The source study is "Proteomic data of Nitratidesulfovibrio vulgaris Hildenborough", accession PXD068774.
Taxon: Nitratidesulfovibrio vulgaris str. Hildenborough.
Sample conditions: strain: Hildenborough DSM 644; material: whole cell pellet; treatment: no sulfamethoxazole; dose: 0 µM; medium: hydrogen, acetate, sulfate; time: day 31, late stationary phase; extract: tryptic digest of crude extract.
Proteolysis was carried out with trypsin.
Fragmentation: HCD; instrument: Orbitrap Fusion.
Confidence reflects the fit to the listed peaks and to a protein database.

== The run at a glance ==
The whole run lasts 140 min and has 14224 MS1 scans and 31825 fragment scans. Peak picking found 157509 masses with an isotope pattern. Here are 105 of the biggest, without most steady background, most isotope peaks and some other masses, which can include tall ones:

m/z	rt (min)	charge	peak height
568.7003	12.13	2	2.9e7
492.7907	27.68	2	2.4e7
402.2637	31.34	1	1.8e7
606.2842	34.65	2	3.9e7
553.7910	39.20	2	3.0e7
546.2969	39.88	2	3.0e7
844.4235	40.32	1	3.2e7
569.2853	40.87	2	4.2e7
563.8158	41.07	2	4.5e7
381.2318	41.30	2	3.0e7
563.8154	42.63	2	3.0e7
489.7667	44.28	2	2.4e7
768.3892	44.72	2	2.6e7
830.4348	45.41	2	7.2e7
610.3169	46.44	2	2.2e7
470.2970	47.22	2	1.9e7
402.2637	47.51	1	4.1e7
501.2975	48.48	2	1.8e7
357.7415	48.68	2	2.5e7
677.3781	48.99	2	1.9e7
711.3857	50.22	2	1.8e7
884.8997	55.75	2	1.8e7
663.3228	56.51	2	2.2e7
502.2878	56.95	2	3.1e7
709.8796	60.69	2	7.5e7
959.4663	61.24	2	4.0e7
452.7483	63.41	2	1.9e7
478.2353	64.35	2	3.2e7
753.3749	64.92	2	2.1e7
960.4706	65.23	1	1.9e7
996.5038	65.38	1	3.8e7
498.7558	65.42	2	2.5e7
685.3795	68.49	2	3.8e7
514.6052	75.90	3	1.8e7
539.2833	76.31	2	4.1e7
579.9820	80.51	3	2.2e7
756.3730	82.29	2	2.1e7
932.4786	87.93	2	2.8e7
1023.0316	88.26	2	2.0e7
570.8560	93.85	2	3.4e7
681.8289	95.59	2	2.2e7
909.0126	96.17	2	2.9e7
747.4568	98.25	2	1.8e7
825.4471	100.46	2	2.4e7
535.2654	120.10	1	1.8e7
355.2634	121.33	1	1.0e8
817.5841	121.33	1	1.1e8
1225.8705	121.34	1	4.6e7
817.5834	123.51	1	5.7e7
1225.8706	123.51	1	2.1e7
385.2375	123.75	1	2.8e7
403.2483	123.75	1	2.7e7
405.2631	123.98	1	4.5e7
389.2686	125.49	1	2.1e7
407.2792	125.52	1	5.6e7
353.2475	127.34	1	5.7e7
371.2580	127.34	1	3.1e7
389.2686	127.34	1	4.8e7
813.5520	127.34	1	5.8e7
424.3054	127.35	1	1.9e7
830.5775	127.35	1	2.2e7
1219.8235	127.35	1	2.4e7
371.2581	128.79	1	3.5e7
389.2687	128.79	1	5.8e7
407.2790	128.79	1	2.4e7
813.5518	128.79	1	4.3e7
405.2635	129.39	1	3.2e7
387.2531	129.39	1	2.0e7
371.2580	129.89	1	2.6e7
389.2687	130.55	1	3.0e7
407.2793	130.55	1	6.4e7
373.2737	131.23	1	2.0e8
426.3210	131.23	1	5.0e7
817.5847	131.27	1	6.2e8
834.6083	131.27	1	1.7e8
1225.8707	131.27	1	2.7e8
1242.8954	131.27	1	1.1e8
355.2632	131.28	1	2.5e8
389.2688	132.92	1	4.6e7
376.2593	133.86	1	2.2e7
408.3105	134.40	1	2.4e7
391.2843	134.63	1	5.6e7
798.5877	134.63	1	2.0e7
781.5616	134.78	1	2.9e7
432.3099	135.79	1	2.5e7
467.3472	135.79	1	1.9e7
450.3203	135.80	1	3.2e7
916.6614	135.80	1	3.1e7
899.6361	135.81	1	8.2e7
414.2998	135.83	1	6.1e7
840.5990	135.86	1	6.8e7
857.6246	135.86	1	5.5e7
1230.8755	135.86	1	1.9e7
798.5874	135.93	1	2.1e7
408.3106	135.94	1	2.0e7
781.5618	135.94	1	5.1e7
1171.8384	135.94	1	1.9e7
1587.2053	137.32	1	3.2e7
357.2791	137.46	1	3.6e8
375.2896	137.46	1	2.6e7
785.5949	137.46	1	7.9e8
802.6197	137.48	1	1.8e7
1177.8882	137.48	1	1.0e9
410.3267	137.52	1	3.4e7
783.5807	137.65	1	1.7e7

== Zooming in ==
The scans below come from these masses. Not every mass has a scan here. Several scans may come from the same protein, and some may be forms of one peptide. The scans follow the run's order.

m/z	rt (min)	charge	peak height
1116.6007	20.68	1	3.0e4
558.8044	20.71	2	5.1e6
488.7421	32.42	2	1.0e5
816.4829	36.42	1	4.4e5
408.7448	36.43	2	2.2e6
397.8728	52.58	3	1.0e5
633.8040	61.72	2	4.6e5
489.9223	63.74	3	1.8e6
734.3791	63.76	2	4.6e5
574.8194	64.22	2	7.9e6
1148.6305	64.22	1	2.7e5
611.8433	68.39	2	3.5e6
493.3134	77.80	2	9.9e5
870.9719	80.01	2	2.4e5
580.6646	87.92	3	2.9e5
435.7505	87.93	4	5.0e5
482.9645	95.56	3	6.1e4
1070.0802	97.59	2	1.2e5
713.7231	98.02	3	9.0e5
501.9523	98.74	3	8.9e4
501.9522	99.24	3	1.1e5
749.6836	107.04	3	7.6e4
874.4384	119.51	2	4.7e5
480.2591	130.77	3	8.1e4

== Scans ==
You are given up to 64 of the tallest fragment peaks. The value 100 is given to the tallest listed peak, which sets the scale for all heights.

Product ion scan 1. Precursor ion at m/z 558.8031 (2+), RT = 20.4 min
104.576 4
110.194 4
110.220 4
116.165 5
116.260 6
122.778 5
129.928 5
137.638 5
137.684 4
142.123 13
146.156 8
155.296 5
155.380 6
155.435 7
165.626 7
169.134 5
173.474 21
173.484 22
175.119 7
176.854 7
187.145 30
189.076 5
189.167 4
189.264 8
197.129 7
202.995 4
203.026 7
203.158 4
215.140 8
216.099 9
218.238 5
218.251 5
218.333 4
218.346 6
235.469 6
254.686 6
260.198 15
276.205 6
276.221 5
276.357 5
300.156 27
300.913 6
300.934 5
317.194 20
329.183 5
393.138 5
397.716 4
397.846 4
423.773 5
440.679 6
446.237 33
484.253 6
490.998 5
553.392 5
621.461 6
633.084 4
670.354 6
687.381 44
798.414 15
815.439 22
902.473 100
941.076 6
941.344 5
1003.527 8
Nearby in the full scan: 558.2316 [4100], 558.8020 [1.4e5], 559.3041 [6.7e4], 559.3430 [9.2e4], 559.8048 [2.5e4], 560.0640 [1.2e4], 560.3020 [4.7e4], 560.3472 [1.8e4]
Interpretation: LTSQQIEAAR
How sure: confident
From: Large ribosomal subunit protein uL16 (rplP, Q72CH3)
What each peak is:
y1: 175.119
y3: 317.194
y4: 446.237
y6: 687.381
y7: 815.439
y8: 902.473
y9: 1003.527
b2: 215.140
y6-NH3: 670.354
y7-NH3: 798.414
b2-H2O: 197.129
a2: 187.145
int(SQ): 216.099

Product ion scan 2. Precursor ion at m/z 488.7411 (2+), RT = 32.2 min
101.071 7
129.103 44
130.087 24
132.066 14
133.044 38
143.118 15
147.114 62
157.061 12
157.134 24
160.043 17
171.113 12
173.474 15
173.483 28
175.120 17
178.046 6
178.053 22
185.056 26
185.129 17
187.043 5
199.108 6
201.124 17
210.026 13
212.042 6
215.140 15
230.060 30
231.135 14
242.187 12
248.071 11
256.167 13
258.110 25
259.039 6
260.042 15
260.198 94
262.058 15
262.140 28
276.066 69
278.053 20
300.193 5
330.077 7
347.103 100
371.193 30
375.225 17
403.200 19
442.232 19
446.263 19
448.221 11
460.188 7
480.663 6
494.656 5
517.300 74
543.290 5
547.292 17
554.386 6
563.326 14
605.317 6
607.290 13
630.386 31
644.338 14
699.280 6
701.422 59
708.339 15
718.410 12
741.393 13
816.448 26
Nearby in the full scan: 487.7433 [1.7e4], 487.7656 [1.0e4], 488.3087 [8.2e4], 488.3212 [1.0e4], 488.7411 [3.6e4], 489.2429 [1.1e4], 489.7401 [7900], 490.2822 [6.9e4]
Interpretation: C(+57.02)DAIAADIK
How sure: confident
From: Saccharopine dehydrogenase (lys1, Q72F00)
What each peak is:
y1: 147.114
y2: 260.198
y3: 375.225
y4: 446.263
y5: 517.300
y6: 630.386
y7: 701.422
y8: 816.448
b2: 276.066
b3: 347.103
b4: 460.188
y1-H2O: 129.103
y1-NH3: 130.087
y2-H2O: 242.187
b7-H2O: 699.280
a1: 133.044
a2: 248.071
int(AI-CO): 157.134
int(AI): 185.129
int(AIA): 256.167
int(AAD): 258.110
int(DAIA): 371.193

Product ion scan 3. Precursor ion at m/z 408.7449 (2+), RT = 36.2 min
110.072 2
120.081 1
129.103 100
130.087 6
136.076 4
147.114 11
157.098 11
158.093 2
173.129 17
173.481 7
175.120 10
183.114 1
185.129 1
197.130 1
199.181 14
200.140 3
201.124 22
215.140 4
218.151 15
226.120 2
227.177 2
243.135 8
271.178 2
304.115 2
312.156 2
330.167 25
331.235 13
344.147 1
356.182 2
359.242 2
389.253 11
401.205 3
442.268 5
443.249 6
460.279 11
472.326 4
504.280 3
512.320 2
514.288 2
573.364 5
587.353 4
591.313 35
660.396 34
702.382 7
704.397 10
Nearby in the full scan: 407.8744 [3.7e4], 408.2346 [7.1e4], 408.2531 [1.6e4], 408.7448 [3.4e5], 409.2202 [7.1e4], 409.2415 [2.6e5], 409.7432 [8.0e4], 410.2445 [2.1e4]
Interpretation: GVSLELAK
How sure: confident
From: Large ribosomal subunit protein uL16 (rplP, Q72CH3)
What each peak is:
y1: 147.114
y2: 218.151
y3: 331.235
y4: 460.279
y5: 573.364
y6: 660.396
b2: 157.098
y1-NH3: 130.087
y2-H2O: 200.140
y2-NH3: 201.124
y4-H2O: 442.268
y4-NH3: 443.249
b3-H2O: 226.120
a2: 129.103
int(LA): 185.129
int(LE-CO): 215.140
int(LE): 243.135
int(SLE-H2O): 312.156
int(SLE): 330.167

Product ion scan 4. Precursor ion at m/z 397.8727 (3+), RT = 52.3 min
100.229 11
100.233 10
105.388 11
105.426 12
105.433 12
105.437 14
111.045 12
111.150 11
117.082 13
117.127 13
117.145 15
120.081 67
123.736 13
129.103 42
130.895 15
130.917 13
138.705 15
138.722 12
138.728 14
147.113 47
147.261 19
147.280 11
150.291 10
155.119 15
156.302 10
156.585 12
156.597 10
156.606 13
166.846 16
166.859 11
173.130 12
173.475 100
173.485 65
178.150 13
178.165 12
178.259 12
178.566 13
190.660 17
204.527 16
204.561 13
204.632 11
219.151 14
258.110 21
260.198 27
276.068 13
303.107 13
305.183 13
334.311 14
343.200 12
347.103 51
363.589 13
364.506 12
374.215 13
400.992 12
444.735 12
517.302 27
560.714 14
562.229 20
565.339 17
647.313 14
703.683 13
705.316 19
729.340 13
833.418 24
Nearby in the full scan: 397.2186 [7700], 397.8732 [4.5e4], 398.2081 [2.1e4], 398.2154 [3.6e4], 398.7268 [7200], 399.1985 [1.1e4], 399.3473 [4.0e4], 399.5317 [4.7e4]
Against scan 2, this peptide measures about 215.13 Da heavier. Recurring here: scan 2's y1, y2 and y5. Shifted by that mass: scan 2's b3 to 562.229 (b5 here).
Interpretation: SKC(+57.02)DAIAADIK
How sure: likely
From: Saccharopine dehydrogenase (lys1, Q72F00), if the peptide is right
What each peak is:
y1: 147.113
y2: 260.198
y5: 517.302
b5: 562.229
y1-H2O: 129.103

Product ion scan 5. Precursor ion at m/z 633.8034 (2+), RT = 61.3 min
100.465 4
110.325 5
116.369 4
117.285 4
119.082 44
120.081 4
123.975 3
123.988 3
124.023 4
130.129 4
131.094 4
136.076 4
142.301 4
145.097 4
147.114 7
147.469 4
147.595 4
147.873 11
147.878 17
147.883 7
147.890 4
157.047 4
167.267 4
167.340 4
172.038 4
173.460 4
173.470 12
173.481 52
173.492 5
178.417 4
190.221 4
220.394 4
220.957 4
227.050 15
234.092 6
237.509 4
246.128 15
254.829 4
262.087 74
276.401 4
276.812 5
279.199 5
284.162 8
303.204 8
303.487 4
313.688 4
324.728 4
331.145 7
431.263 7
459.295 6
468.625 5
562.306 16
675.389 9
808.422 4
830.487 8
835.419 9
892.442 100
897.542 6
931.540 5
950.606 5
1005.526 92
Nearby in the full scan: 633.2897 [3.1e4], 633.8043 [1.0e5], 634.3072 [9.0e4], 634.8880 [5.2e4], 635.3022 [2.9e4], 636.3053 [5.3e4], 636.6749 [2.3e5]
Interpretation: TC(+57.02)IGC(+57.02)LMQGVK
How sure: confident
From: Saccharopine dehydrogenase (lys1, Q72F00)
What each peak is:
y1: 147.114
y3: 303.204
y4: 431.263
y5: 562.306
y6: 675.389
y7: 835.419
y8: 892.442
y9: 1005.526
b2: 262.087
a2: 234.092
int(C(+57.02)IG): 331.145

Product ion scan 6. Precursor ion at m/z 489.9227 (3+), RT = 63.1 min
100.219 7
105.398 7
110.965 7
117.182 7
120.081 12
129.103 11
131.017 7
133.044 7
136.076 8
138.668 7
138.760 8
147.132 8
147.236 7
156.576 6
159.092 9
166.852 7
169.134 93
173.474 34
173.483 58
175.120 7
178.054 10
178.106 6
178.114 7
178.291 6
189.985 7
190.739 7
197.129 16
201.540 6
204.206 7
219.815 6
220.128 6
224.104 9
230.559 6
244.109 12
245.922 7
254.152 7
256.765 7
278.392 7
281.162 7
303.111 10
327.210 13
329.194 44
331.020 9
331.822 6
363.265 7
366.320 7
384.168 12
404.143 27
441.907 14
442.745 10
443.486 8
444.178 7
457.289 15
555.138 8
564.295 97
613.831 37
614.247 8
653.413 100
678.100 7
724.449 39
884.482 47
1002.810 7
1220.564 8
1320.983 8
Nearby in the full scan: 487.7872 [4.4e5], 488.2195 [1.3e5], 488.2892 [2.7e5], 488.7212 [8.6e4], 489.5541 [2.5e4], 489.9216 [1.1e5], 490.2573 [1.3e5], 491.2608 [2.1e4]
Interpretation: GSPVGWC(+57.02)APVKPGR
How sure: confident
From: Large ribosomal subunit protein uL16 (rplP, Q72CH3)
What each peak is:
y1: 175.120
y3: 329.194
y4: 457.289
y6: 653.413
y6 2+: 327.210
y7: 724.449
y8: 884.482
y8 2+: 442.745
y10 2+: 564.295
y11 2+: 613.831
y12 3+: 441.907
b3-H2O: 224.104
int(PV-CO): 169.134
int(PV): 197.129
int(GW): 244.109
int(PVG): 254.152
int(GWC(+57.02)): 404.143
C(cam) immonium: 133.044
W immonium: 159.092

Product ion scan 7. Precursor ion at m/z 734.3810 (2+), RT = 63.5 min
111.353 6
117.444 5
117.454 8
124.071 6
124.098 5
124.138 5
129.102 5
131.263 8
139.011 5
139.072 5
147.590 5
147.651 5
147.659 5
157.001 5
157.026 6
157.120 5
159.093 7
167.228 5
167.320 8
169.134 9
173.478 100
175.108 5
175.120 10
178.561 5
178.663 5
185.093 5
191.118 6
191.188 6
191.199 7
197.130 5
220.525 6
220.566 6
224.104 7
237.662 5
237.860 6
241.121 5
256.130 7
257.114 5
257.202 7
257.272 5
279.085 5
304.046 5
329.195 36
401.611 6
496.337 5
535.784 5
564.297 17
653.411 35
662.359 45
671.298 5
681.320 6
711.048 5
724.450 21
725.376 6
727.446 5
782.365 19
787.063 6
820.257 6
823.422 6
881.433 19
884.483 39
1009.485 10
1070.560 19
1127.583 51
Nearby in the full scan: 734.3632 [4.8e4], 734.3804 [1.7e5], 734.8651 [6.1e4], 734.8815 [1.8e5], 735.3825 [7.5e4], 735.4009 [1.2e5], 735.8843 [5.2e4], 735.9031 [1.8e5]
Same neutral mass as scan 6, in a different charge state and at about the same time. Shared peaks include that scan's y1, y3, y6, y7, y8 and y10 2+.
Interpretation: GSPVGWC(+57.02)APVKPGR
How sure: confident
From: Large ribosomal subunit protein uL16 (rplP, Q72CH3)
What each peak is:
y1: 175.120
y3: 329.195
y6: 653.411
y7: 724.450
y8: 884.483
y9: 1070.560
y9 2+: 535.784
y10: 1127.583
y10 2+: 564.297
y12 2+: 662.359
b3-H2O: 224.104
precursor-H2O 2+: 725.376
int(PV-CO): 169.134
int(SP): 185.093
int(PV): 197.130
int(PVGWC(+57.02)A): 671.298
W immonium: 159.093

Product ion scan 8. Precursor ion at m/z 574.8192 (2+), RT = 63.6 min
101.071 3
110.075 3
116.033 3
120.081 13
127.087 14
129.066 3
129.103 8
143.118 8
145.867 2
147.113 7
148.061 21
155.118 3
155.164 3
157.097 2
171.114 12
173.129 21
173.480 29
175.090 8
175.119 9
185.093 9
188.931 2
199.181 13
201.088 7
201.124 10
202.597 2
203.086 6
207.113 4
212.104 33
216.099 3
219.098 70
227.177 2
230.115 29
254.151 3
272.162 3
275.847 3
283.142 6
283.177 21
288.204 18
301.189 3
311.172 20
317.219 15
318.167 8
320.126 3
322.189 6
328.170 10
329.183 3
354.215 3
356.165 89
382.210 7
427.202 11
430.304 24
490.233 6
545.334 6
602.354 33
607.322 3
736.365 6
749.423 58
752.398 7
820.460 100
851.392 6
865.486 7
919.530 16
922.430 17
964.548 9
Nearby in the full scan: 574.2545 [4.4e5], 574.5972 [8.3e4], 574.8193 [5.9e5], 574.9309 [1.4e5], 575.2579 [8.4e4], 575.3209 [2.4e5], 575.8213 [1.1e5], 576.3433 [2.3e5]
Interpretation: GATVAFGDIGLK
How sure: confident
From: Large ribosomal subunit protein uL16 (rplP, Q72CH3)
What each peak is:
y1: 147.113
y3: 317.219
y4: 430.304
y5: 545.334
y6: 602.354
y7: 749.423
y8: 820.460
y9: 919.530
b2: 129.066
b3: 230.115
b4: 329.183
y1-H2O: 129.103
b3-H2O: 212.104
b4-H2O: 311.172
b5-H2O: 382.210
a2: 101.071
a4: 301.189
int(VA-CO): 143.118
int(VA): 171.114
int(TV-CO): 173.129
int(TV): 201.124
int(ATV-H2O): 254.151
int(ATV): 272.162
int(FGD): 320.126
F immonium: 120.081

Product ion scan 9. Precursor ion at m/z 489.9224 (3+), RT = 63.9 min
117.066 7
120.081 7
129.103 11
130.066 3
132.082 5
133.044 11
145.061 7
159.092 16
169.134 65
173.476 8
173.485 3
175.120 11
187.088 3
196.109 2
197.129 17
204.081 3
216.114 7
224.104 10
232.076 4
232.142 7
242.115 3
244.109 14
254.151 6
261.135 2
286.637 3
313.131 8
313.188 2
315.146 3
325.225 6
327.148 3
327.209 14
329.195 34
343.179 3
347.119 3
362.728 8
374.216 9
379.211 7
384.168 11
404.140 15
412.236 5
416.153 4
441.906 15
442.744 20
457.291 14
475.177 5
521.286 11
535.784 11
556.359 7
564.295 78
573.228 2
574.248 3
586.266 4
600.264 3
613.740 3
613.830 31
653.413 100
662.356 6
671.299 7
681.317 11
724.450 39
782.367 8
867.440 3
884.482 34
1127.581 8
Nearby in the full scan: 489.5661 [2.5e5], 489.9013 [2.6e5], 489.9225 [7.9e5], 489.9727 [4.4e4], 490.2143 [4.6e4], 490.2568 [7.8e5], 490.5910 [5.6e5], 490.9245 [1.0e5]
The same precursor as scan 6. Shared peaks include scan 6's y6, y6 2+, y7, y8, y8 2+, y10 2+, y11 2+ and y12 3+.
Interpretation: GSPVGWC(+57.02)APVKPGR
How sure: confident
From: Large ribosomal subunit protein uL16 (rplP, Q72CH3)
What each peak is:
y1: 175.120
y2: 232.142
y3: 329.195
y4: 457.291
y5: 556.359
y6: 653.413
y6 2+: 327.209
y7: 724.450
y7 2+: 362.728
y8: 884.482
y8 2+: 442.744
y9 2+: 535.784
y10: 1127.581
y10 2+: 564.295
y11 2+: 613.830
y12 2+: 662.356
y12 3+: 441.906
b2: 145.061
b3: 242.115
b3-H2O: 224.104
a2: 117.066
int(PV-CO): 169.134
int(PV): 197.129
int(C(+57.02)A-CO): 204.081
int(GW-CO): 216.114
int(C(+57.02)A): 232.076
int(GW): 244.109
int(PVG): 254.151
int(PVK): 325.225
int(VGW): 343.179
int(WC(+57.02)): 347.119
int(GWC(+57.02)): 404.140
int(GWC(+57.02)A): 475.177
int(PVGWC(+57.02)): 600.264
int(PVGWC(+57.02)A): 671.299
C(cam) immonium: 133.044
W immonium: 159.092
Likely co-fragmented peptide: VGDWQVTC(+57.02)FAQR, charge 3, m/z 489.57; its peaks: y3 374.216, y4 521.286, b5 586.266, y5 681.317, y6 782.367

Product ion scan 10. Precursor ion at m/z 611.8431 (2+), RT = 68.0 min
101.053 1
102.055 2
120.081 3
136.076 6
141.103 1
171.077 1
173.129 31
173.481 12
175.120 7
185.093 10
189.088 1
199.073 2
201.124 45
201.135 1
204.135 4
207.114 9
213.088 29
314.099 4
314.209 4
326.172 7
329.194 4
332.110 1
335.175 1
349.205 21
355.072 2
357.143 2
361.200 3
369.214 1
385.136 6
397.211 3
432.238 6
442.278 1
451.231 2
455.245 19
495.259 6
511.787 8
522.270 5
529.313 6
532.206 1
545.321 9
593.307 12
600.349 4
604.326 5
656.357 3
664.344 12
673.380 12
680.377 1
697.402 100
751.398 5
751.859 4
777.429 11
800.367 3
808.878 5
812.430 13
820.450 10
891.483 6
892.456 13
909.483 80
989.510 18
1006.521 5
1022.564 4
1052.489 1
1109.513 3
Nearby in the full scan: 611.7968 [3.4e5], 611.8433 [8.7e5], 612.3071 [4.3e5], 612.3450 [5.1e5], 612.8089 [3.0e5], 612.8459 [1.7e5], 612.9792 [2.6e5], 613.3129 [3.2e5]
Interpretation: SLLPDPASLGPR
How sure: confident
From: Saccharopine dehydrogenase (lys1, Q72F00)
What each peak is:
y1: 175.120
y3: 329.194
y4: 442.278
y5: 529.313
y6: 600.349
y7: 697.402
y7 2+: 349.205
y8: 812.430
y9: 909.483
y9 2+: 455.245
y10: 1022.564
y10 2+: 511.787
b2: 201.124
b3: 314.209
y7-NH3: 680.377
y9-NH3: 892.456
a2: 173.129
int(PD-CO): 185.093
int(PD): 213.088
int(LPD): 326.172
int(PASL): 369.214
Likely co-fragmented peptide: AYPDLAAAFER, charge 2, m/z 612.31; its peaks: y3 451.231, y4 522.270, y5 593.307, y6 664.344, y7 777.429, y9 989.510

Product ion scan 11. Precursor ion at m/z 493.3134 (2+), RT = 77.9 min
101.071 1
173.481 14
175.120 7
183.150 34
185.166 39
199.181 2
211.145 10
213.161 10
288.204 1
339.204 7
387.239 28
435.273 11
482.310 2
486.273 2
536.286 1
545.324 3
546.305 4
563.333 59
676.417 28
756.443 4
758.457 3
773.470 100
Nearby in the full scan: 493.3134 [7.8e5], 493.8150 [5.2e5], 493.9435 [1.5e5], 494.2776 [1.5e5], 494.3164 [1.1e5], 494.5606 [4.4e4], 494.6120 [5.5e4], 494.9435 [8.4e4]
Interpretation: IVPIQFLR
How sure: confident
From: Saccharopine dehydrogenase (lys1, Q72F00)
What each peak is:
y1: 175.120
y2: 288.204
y3: 435.273
y4: 563.333
y5: 676.417
y6: 773.470
y6 2+: 387.239
b2: 213.161
y4-H2O: 545.324
y4-NH3: 546.305
y6-NH3: 756.443
a2: 185.166
int(PI-CO): 183.150
int(PI): 211.145
int(PIQ): 339.204
int(PIQF): 486.273
Q immonium: 101.071

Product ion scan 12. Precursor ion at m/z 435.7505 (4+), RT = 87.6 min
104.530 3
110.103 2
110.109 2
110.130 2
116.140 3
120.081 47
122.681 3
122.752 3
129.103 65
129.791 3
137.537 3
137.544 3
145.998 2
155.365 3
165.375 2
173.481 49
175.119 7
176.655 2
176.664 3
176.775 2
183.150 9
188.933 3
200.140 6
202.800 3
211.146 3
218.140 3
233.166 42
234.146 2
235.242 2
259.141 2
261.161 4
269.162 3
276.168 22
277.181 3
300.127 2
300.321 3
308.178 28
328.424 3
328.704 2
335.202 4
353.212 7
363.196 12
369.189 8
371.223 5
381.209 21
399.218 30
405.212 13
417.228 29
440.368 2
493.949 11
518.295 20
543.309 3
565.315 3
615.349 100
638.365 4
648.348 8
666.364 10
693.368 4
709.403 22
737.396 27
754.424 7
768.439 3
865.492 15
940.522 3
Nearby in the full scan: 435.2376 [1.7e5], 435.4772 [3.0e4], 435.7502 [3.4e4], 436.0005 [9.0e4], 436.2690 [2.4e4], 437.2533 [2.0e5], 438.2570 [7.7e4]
Interpretation: IFPDRPVTAKPLETR
How sure: confident
From: Large ribosomal subunit protein uL16 (rplP, Q72CH3)
What each peak is:
y1: 175.119
y2: 276.168
y3: 405.212
y4: 518.295
y5: 615.349
y5 2+: 308.178
y10 3+: 371.223
y13 3+: 493.949
b2: 261.161
y2-NH3: 259.141
a2: 233.166
int(PL-CO): 183.150
int(AK): 200.140
int(PL): 211.146
int(PDR): 369.189
int(PDRPV): 565.315
int(PDRPVT): 666.364
F immonium: 120.081

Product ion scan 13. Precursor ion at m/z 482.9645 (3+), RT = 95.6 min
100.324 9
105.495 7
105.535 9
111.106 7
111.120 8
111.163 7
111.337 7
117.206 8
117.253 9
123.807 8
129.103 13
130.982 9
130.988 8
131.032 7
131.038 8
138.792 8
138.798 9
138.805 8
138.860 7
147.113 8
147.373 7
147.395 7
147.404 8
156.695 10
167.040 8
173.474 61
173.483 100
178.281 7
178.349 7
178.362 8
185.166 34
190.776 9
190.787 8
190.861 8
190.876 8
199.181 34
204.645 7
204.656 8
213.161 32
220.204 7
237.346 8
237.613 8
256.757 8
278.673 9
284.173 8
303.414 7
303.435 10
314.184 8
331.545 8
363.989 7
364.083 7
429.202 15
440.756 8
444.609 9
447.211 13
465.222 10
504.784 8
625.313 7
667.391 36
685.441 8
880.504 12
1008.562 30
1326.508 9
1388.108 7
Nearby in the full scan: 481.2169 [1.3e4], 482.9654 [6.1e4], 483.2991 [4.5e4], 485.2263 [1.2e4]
Interpretation: VLIIGAGGVGGVVAHK
How sure: probable
From: Saccharopine dehydrogenase (lys1, Q72F00)
What each peak is:
y1: 147.113
y2: 284.173
y7: 667.391
y10: 880.504
y10 2+: 440.756
y12: 1008.562
y12 2+: 504.784
b2: 213.161
y1-H2O: 129.103
a2: 185.166

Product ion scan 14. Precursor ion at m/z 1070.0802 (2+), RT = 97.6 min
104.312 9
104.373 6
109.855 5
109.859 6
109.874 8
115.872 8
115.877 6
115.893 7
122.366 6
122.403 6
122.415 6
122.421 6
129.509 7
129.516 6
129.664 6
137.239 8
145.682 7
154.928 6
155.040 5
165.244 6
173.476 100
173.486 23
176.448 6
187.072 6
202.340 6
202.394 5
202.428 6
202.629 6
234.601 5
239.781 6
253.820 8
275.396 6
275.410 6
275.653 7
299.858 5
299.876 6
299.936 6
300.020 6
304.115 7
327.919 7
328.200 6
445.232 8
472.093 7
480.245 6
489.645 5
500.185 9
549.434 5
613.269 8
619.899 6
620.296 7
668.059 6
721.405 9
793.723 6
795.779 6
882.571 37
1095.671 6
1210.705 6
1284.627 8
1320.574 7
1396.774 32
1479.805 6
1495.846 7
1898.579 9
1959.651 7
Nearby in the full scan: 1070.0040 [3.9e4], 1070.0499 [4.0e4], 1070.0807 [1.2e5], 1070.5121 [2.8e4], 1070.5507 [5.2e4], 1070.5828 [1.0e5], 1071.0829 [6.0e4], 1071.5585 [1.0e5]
Interpretation: TIETAQVDADNVPELVALIK
How sure: probable
From: Saccharopine dehydrogenase (lys1, Q72F00)
What each peak is:
y8: 882.571
y11: 1210.705
y13: 1396.774
y14: 1495.846
b4: 445.232

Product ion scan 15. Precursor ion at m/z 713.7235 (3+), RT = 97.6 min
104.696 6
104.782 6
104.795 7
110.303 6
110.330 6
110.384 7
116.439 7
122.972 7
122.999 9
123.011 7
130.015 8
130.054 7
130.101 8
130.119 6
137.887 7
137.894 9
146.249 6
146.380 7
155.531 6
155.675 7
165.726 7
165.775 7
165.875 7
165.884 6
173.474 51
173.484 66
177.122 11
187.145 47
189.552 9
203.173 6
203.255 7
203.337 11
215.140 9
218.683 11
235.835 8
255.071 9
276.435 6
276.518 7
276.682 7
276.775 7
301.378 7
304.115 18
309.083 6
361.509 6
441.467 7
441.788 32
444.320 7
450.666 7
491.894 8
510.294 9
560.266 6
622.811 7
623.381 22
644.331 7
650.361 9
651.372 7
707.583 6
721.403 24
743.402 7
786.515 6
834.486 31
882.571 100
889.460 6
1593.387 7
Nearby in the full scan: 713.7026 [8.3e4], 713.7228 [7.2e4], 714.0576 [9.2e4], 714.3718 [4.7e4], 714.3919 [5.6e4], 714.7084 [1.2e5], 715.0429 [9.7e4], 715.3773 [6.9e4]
Interpretation: TIETAQVDADNVPELVALIK
How sure: probable
From: Saccharopine dehydrogenase (lys1, Q72F00)
What each peak is:
y3 2+: 187.145
y4: 444.320
y8: 882.571
y8 2+: 441.788
b2: 215.140
b6: 644.331
b7: 743.402
int(PELVA): 510.294
int(PELVAL): 623.381

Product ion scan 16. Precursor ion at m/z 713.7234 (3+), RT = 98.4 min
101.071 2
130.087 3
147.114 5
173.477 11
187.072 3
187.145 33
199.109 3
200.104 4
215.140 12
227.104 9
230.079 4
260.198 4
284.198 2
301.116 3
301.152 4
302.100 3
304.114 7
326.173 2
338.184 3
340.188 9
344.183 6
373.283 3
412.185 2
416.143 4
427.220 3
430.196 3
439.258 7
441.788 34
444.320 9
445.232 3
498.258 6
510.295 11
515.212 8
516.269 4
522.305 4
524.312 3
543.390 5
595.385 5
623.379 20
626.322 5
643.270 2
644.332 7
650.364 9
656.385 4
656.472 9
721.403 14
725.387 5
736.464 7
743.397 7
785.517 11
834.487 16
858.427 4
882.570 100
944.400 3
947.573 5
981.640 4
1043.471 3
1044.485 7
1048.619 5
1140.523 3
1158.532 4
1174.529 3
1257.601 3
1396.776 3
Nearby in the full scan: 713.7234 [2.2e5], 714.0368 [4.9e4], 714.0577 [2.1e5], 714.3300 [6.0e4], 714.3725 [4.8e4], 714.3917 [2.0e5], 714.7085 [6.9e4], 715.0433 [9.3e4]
The same precursor as scan 15. The peaks in common include scan 15's b2, b6, b7, y3 2+, y4, y8 and y8 2+.
Interpretation: TIETAQVDADNVPELVALIK
How sure: confident
From: Saccharopine dehydrogenase (lys1, Q72F00)
What each peak is:
y1: 147.114
y2: 260.198
y3: 373.283
y3 2+: 187.145
y4: 444.320
y5: 543.390
y6: 656.472
y7: 785.517
y8: 882.570
y8 2+: 441.788
y9: 981.640
y13: 1396.776
b2: 215.140
b3: 344.183
b4: 445.232
b5: 516.269
b6: 644.332
b7: 743.397
b8: 858.427
b10: 1044.485
b11: 1158.532
b12: 1257.601
y1-NH3: 130.087
b3-H2O: 326.173
b4-H2O: 427.220
b5-H2O: 498.258
b6-H2O: 626.322
b7-H2O: 725.387
b11-H2O: 1140.523
int(DA): 187.072
int(PE-CO): 199.109
int(AQ): 200.104
int(PE): 227.104
int(DN): 230.079
int(LVA): 284.198
int(ADN): 301.116
int(TAQ): 301.152
int(DAD): 302.100
int(PEL): 340.188
int(DADN): 416.143
int(ETAQ): 430.196
int(VPEL): 439.258
int(PELVA): 510.295
int(PELVAL): 623.379
Q immonium: 101.071
Likely co-fragmented peptide: TSDIAGDGTTTATILAQAIYR, charge 3, m/z 713.70; its peaks: b3 304.114, y2 338.184, y4 522.305, y5 650.364, y6 721.403, y7 834.487, y8 947.573, y9 1048.619

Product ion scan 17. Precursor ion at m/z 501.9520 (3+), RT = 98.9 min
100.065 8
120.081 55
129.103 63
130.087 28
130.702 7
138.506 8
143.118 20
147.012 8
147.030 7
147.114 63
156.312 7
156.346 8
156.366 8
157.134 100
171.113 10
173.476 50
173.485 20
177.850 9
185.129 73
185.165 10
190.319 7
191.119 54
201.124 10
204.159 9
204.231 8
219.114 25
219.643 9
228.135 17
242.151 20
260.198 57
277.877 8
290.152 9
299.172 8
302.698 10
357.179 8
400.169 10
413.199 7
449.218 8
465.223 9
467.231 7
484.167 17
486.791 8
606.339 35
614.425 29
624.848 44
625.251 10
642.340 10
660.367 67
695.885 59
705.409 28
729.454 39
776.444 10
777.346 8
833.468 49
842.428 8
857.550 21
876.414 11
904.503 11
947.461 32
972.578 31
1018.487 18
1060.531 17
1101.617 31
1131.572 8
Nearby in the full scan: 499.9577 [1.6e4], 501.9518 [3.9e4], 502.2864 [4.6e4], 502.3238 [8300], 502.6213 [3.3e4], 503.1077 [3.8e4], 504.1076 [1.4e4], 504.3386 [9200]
Interpretation: LAAFEDKDIGAILK
How sure: confident
From: DAK2 domain protein (DVU_0980, Q72DE9)
What each peak is:
y1: 147.114
y2: 260.198
y6: 614.425
y7: 729.454
y8: 857.550
y9: 972.578
y9 2+: 486.791
y10: 1101.617
y11 2+: 624.848
y12 2+: 660.367
y13 2+: 695.885
b2: 185.129
b10: 1060.531
b11: 1131.572
y1-H2O: 129.103
y1-NH3: 130.087
a2: 157.134
int(IG-CO): 143.118
int(IG): 171.113
int(AF-CO): 191.119
int(AF): 219.114
int(IGA): 242.151
int(AAF): 290.152
int(DIGA): 357.179
F immonium: 120.081

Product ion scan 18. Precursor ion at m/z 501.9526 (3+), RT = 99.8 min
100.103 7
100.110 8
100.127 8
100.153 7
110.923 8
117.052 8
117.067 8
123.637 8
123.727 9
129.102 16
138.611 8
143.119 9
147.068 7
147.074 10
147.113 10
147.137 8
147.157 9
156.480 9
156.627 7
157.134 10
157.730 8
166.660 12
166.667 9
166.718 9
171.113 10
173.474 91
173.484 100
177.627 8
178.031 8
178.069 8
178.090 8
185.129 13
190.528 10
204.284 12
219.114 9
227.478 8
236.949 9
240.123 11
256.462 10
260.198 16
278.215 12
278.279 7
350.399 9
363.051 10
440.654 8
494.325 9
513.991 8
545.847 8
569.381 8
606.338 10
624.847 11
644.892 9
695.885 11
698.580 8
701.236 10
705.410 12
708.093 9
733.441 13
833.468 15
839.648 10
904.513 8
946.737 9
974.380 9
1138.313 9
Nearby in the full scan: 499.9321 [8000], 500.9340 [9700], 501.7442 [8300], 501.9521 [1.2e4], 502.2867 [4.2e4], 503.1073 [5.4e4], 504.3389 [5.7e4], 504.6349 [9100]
Same precursor as scan 17. Recurring here: scan 17's b2, y1, y2, y11 2+ and y13 2+.
Interpretation: LAAFEDKDIGAILK
How sure: probable
From: DAK2 domain protein (DVU_0980, Q72DE9)
What each peak is:
y1: 147.113
y2: 260.198
y11 2+: 624.847
y13 2+: 695.885
b2: 185.129
y1-H2O: 129.102
a2: 157.134

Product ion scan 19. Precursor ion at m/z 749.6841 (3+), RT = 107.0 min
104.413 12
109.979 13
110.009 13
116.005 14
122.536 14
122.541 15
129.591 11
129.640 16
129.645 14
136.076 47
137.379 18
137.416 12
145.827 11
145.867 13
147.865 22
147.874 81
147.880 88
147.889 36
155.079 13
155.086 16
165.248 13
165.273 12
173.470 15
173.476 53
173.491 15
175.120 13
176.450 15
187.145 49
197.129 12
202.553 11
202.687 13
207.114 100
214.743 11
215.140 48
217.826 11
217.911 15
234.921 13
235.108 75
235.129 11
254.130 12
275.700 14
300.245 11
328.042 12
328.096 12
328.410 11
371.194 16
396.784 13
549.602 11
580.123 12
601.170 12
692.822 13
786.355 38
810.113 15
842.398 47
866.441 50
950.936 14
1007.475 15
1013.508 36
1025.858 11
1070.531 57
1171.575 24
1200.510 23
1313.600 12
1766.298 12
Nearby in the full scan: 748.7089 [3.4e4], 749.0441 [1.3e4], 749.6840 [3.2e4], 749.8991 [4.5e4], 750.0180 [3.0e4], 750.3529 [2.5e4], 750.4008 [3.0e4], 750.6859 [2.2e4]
Interpretation: AYLTDLDAAIGDADHGINMDR
How sure: probable
From: DAK2 domain protein (DVU_0980, Q72DE9)
What each peak is:
y1: 175.120
y7: 842.398
y11: 1200.510
y12: 1313.600
y13 2+: 692.822
b2: 235.108
a2: 207.114
int(LDAA): 371.194
Y immonium: 136.076
Likely co-fragmented peptide: LTLTGFGTFAVESR, charge 2, m/z 749.90; its peaks: b2 215.140, y8 866.441, y9 1013.508, y10 1070.531, y11 1171.575

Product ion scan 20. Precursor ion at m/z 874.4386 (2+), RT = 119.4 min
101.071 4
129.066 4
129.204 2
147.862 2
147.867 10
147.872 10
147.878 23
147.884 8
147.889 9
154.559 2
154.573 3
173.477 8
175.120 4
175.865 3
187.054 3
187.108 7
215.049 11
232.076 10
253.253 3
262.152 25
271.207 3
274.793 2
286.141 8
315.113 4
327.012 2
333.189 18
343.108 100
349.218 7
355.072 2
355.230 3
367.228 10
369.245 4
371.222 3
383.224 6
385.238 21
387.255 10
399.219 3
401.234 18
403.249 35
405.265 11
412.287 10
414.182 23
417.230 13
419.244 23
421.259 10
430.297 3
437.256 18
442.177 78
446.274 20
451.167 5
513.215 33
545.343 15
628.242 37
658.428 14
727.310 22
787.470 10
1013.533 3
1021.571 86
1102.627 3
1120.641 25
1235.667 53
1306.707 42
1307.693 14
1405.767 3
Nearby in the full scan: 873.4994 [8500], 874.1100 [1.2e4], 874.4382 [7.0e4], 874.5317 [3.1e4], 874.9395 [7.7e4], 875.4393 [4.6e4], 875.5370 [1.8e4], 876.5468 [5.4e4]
Interpretation: C(+39.99)AQVADVFSEIVLASR
How sure: likely
From: Saccharopine dehydrogenase (lys1, Q72F00), if the peptide is right
What each peak is:
y1: 175.120
y2: 262.152
y3: 333.189
y4: 446.274
y5: 545.343
y6: 658.428
y7: 787.470
y9: 1021.571
y10: 1120.641
y11: 1235.667
y12: 1306.707
y13: 1405.767
b2: 215.049
b3: 343.108
b4: 442.177
b5: 513.215
b6: 628.242
b7: 727.310
y10-H2O: 1102.627
a2: 187.054
a3: 315.113
a4: 414.182
int(VAD): 286.141
Q immonium: 101.071

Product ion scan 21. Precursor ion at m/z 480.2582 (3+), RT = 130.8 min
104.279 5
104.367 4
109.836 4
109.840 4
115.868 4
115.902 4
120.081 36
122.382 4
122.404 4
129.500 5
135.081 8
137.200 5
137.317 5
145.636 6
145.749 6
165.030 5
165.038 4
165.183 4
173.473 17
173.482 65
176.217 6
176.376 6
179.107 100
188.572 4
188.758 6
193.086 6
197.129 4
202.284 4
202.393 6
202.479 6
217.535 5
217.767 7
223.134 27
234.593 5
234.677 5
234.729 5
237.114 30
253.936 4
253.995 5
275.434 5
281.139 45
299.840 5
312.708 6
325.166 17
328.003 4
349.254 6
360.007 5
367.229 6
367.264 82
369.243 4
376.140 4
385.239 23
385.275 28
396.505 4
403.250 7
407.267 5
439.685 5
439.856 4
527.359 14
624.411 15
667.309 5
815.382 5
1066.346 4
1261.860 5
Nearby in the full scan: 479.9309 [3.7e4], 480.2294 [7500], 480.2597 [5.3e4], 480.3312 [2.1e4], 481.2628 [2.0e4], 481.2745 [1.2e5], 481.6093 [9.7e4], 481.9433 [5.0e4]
Interpretation: unidentified

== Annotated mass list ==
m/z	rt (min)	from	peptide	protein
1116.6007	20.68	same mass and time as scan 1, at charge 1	LTSQQIEAAR	rplP
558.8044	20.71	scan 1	LTSQQIEAAR	rplP
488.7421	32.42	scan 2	C(+57.02)DAIAADIK	lys1
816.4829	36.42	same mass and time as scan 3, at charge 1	GVSLELAK	rplP
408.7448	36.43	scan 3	GVSLELAK	rplP
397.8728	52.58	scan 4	SKC(+57.02)DAIAADIK (uncertain)	lys1, if the peptide is right
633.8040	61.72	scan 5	TC(+57.02)IGC(+57.02)LMQGVK	lys1
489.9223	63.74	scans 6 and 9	GSPVGWC(+57.02)APVKPGR	rplP
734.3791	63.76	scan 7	GSPVGWC(+57.02)APVKPGR	rplP
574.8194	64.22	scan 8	GATVAFGDIGLK	rplP
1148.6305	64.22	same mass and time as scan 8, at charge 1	GATVAFGDIGLK	rplP
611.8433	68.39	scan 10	SLLPDPASLGPR	lys1
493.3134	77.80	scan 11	IVPIQFLR	lys1
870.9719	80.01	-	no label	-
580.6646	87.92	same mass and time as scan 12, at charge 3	IFPDRPVTAKPLETR	rplP
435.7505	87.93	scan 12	IFPDRPVTAKPLETR	rplP
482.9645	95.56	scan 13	VLIIGAGGVGGVVAHK	lys1
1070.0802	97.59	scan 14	TIETAQVDADNVPELVALIK	lys1
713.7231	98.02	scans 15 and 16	TIETAQVDADNVPELVALIK	lys1
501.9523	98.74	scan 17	LAAFEDKDIGAILK	DAK2 domain protein (Q72DE9)
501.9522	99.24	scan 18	LAAFEDKDIGAILK	DAK2 domain protein (Q72DE9)
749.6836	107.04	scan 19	AYLTDLDAAIGDADHGINMDR	DAK2 domain protein (Q72DE9)
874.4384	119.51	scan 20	C(+39.99)AQVADVFSEIVLASR (uncertain)	lys1, if the peptide is right
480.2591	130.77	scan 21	no label	-

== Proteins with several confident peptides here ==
- Scans 1, 3, 6, 7, 8, 9 and 12: 5 peptides of Large ribosomal subunit protein uL16 (rplP, Q72CH3). These scans cover residues 24-35, 42-51, 68-82, 88-101 and 108-115 of its 137 residues.
- Scans 2, 5, 10, 11, 13, 14, 15 and 16: 6 peptides of Saccharopine dehydrogenase (lys1, Q72F00). These scans cover residues 4-19, 40-48, 54-73, 283-302 and 307-317 of its 396 residues. Scans 4 and 20 may belong here too.
- Scans 17, 18 and 19: 2 peptides of DAK2 domain protein (DVU_0980, Q72DE9). These scans cover residues 24-44 and 53-66 of its 210 residues.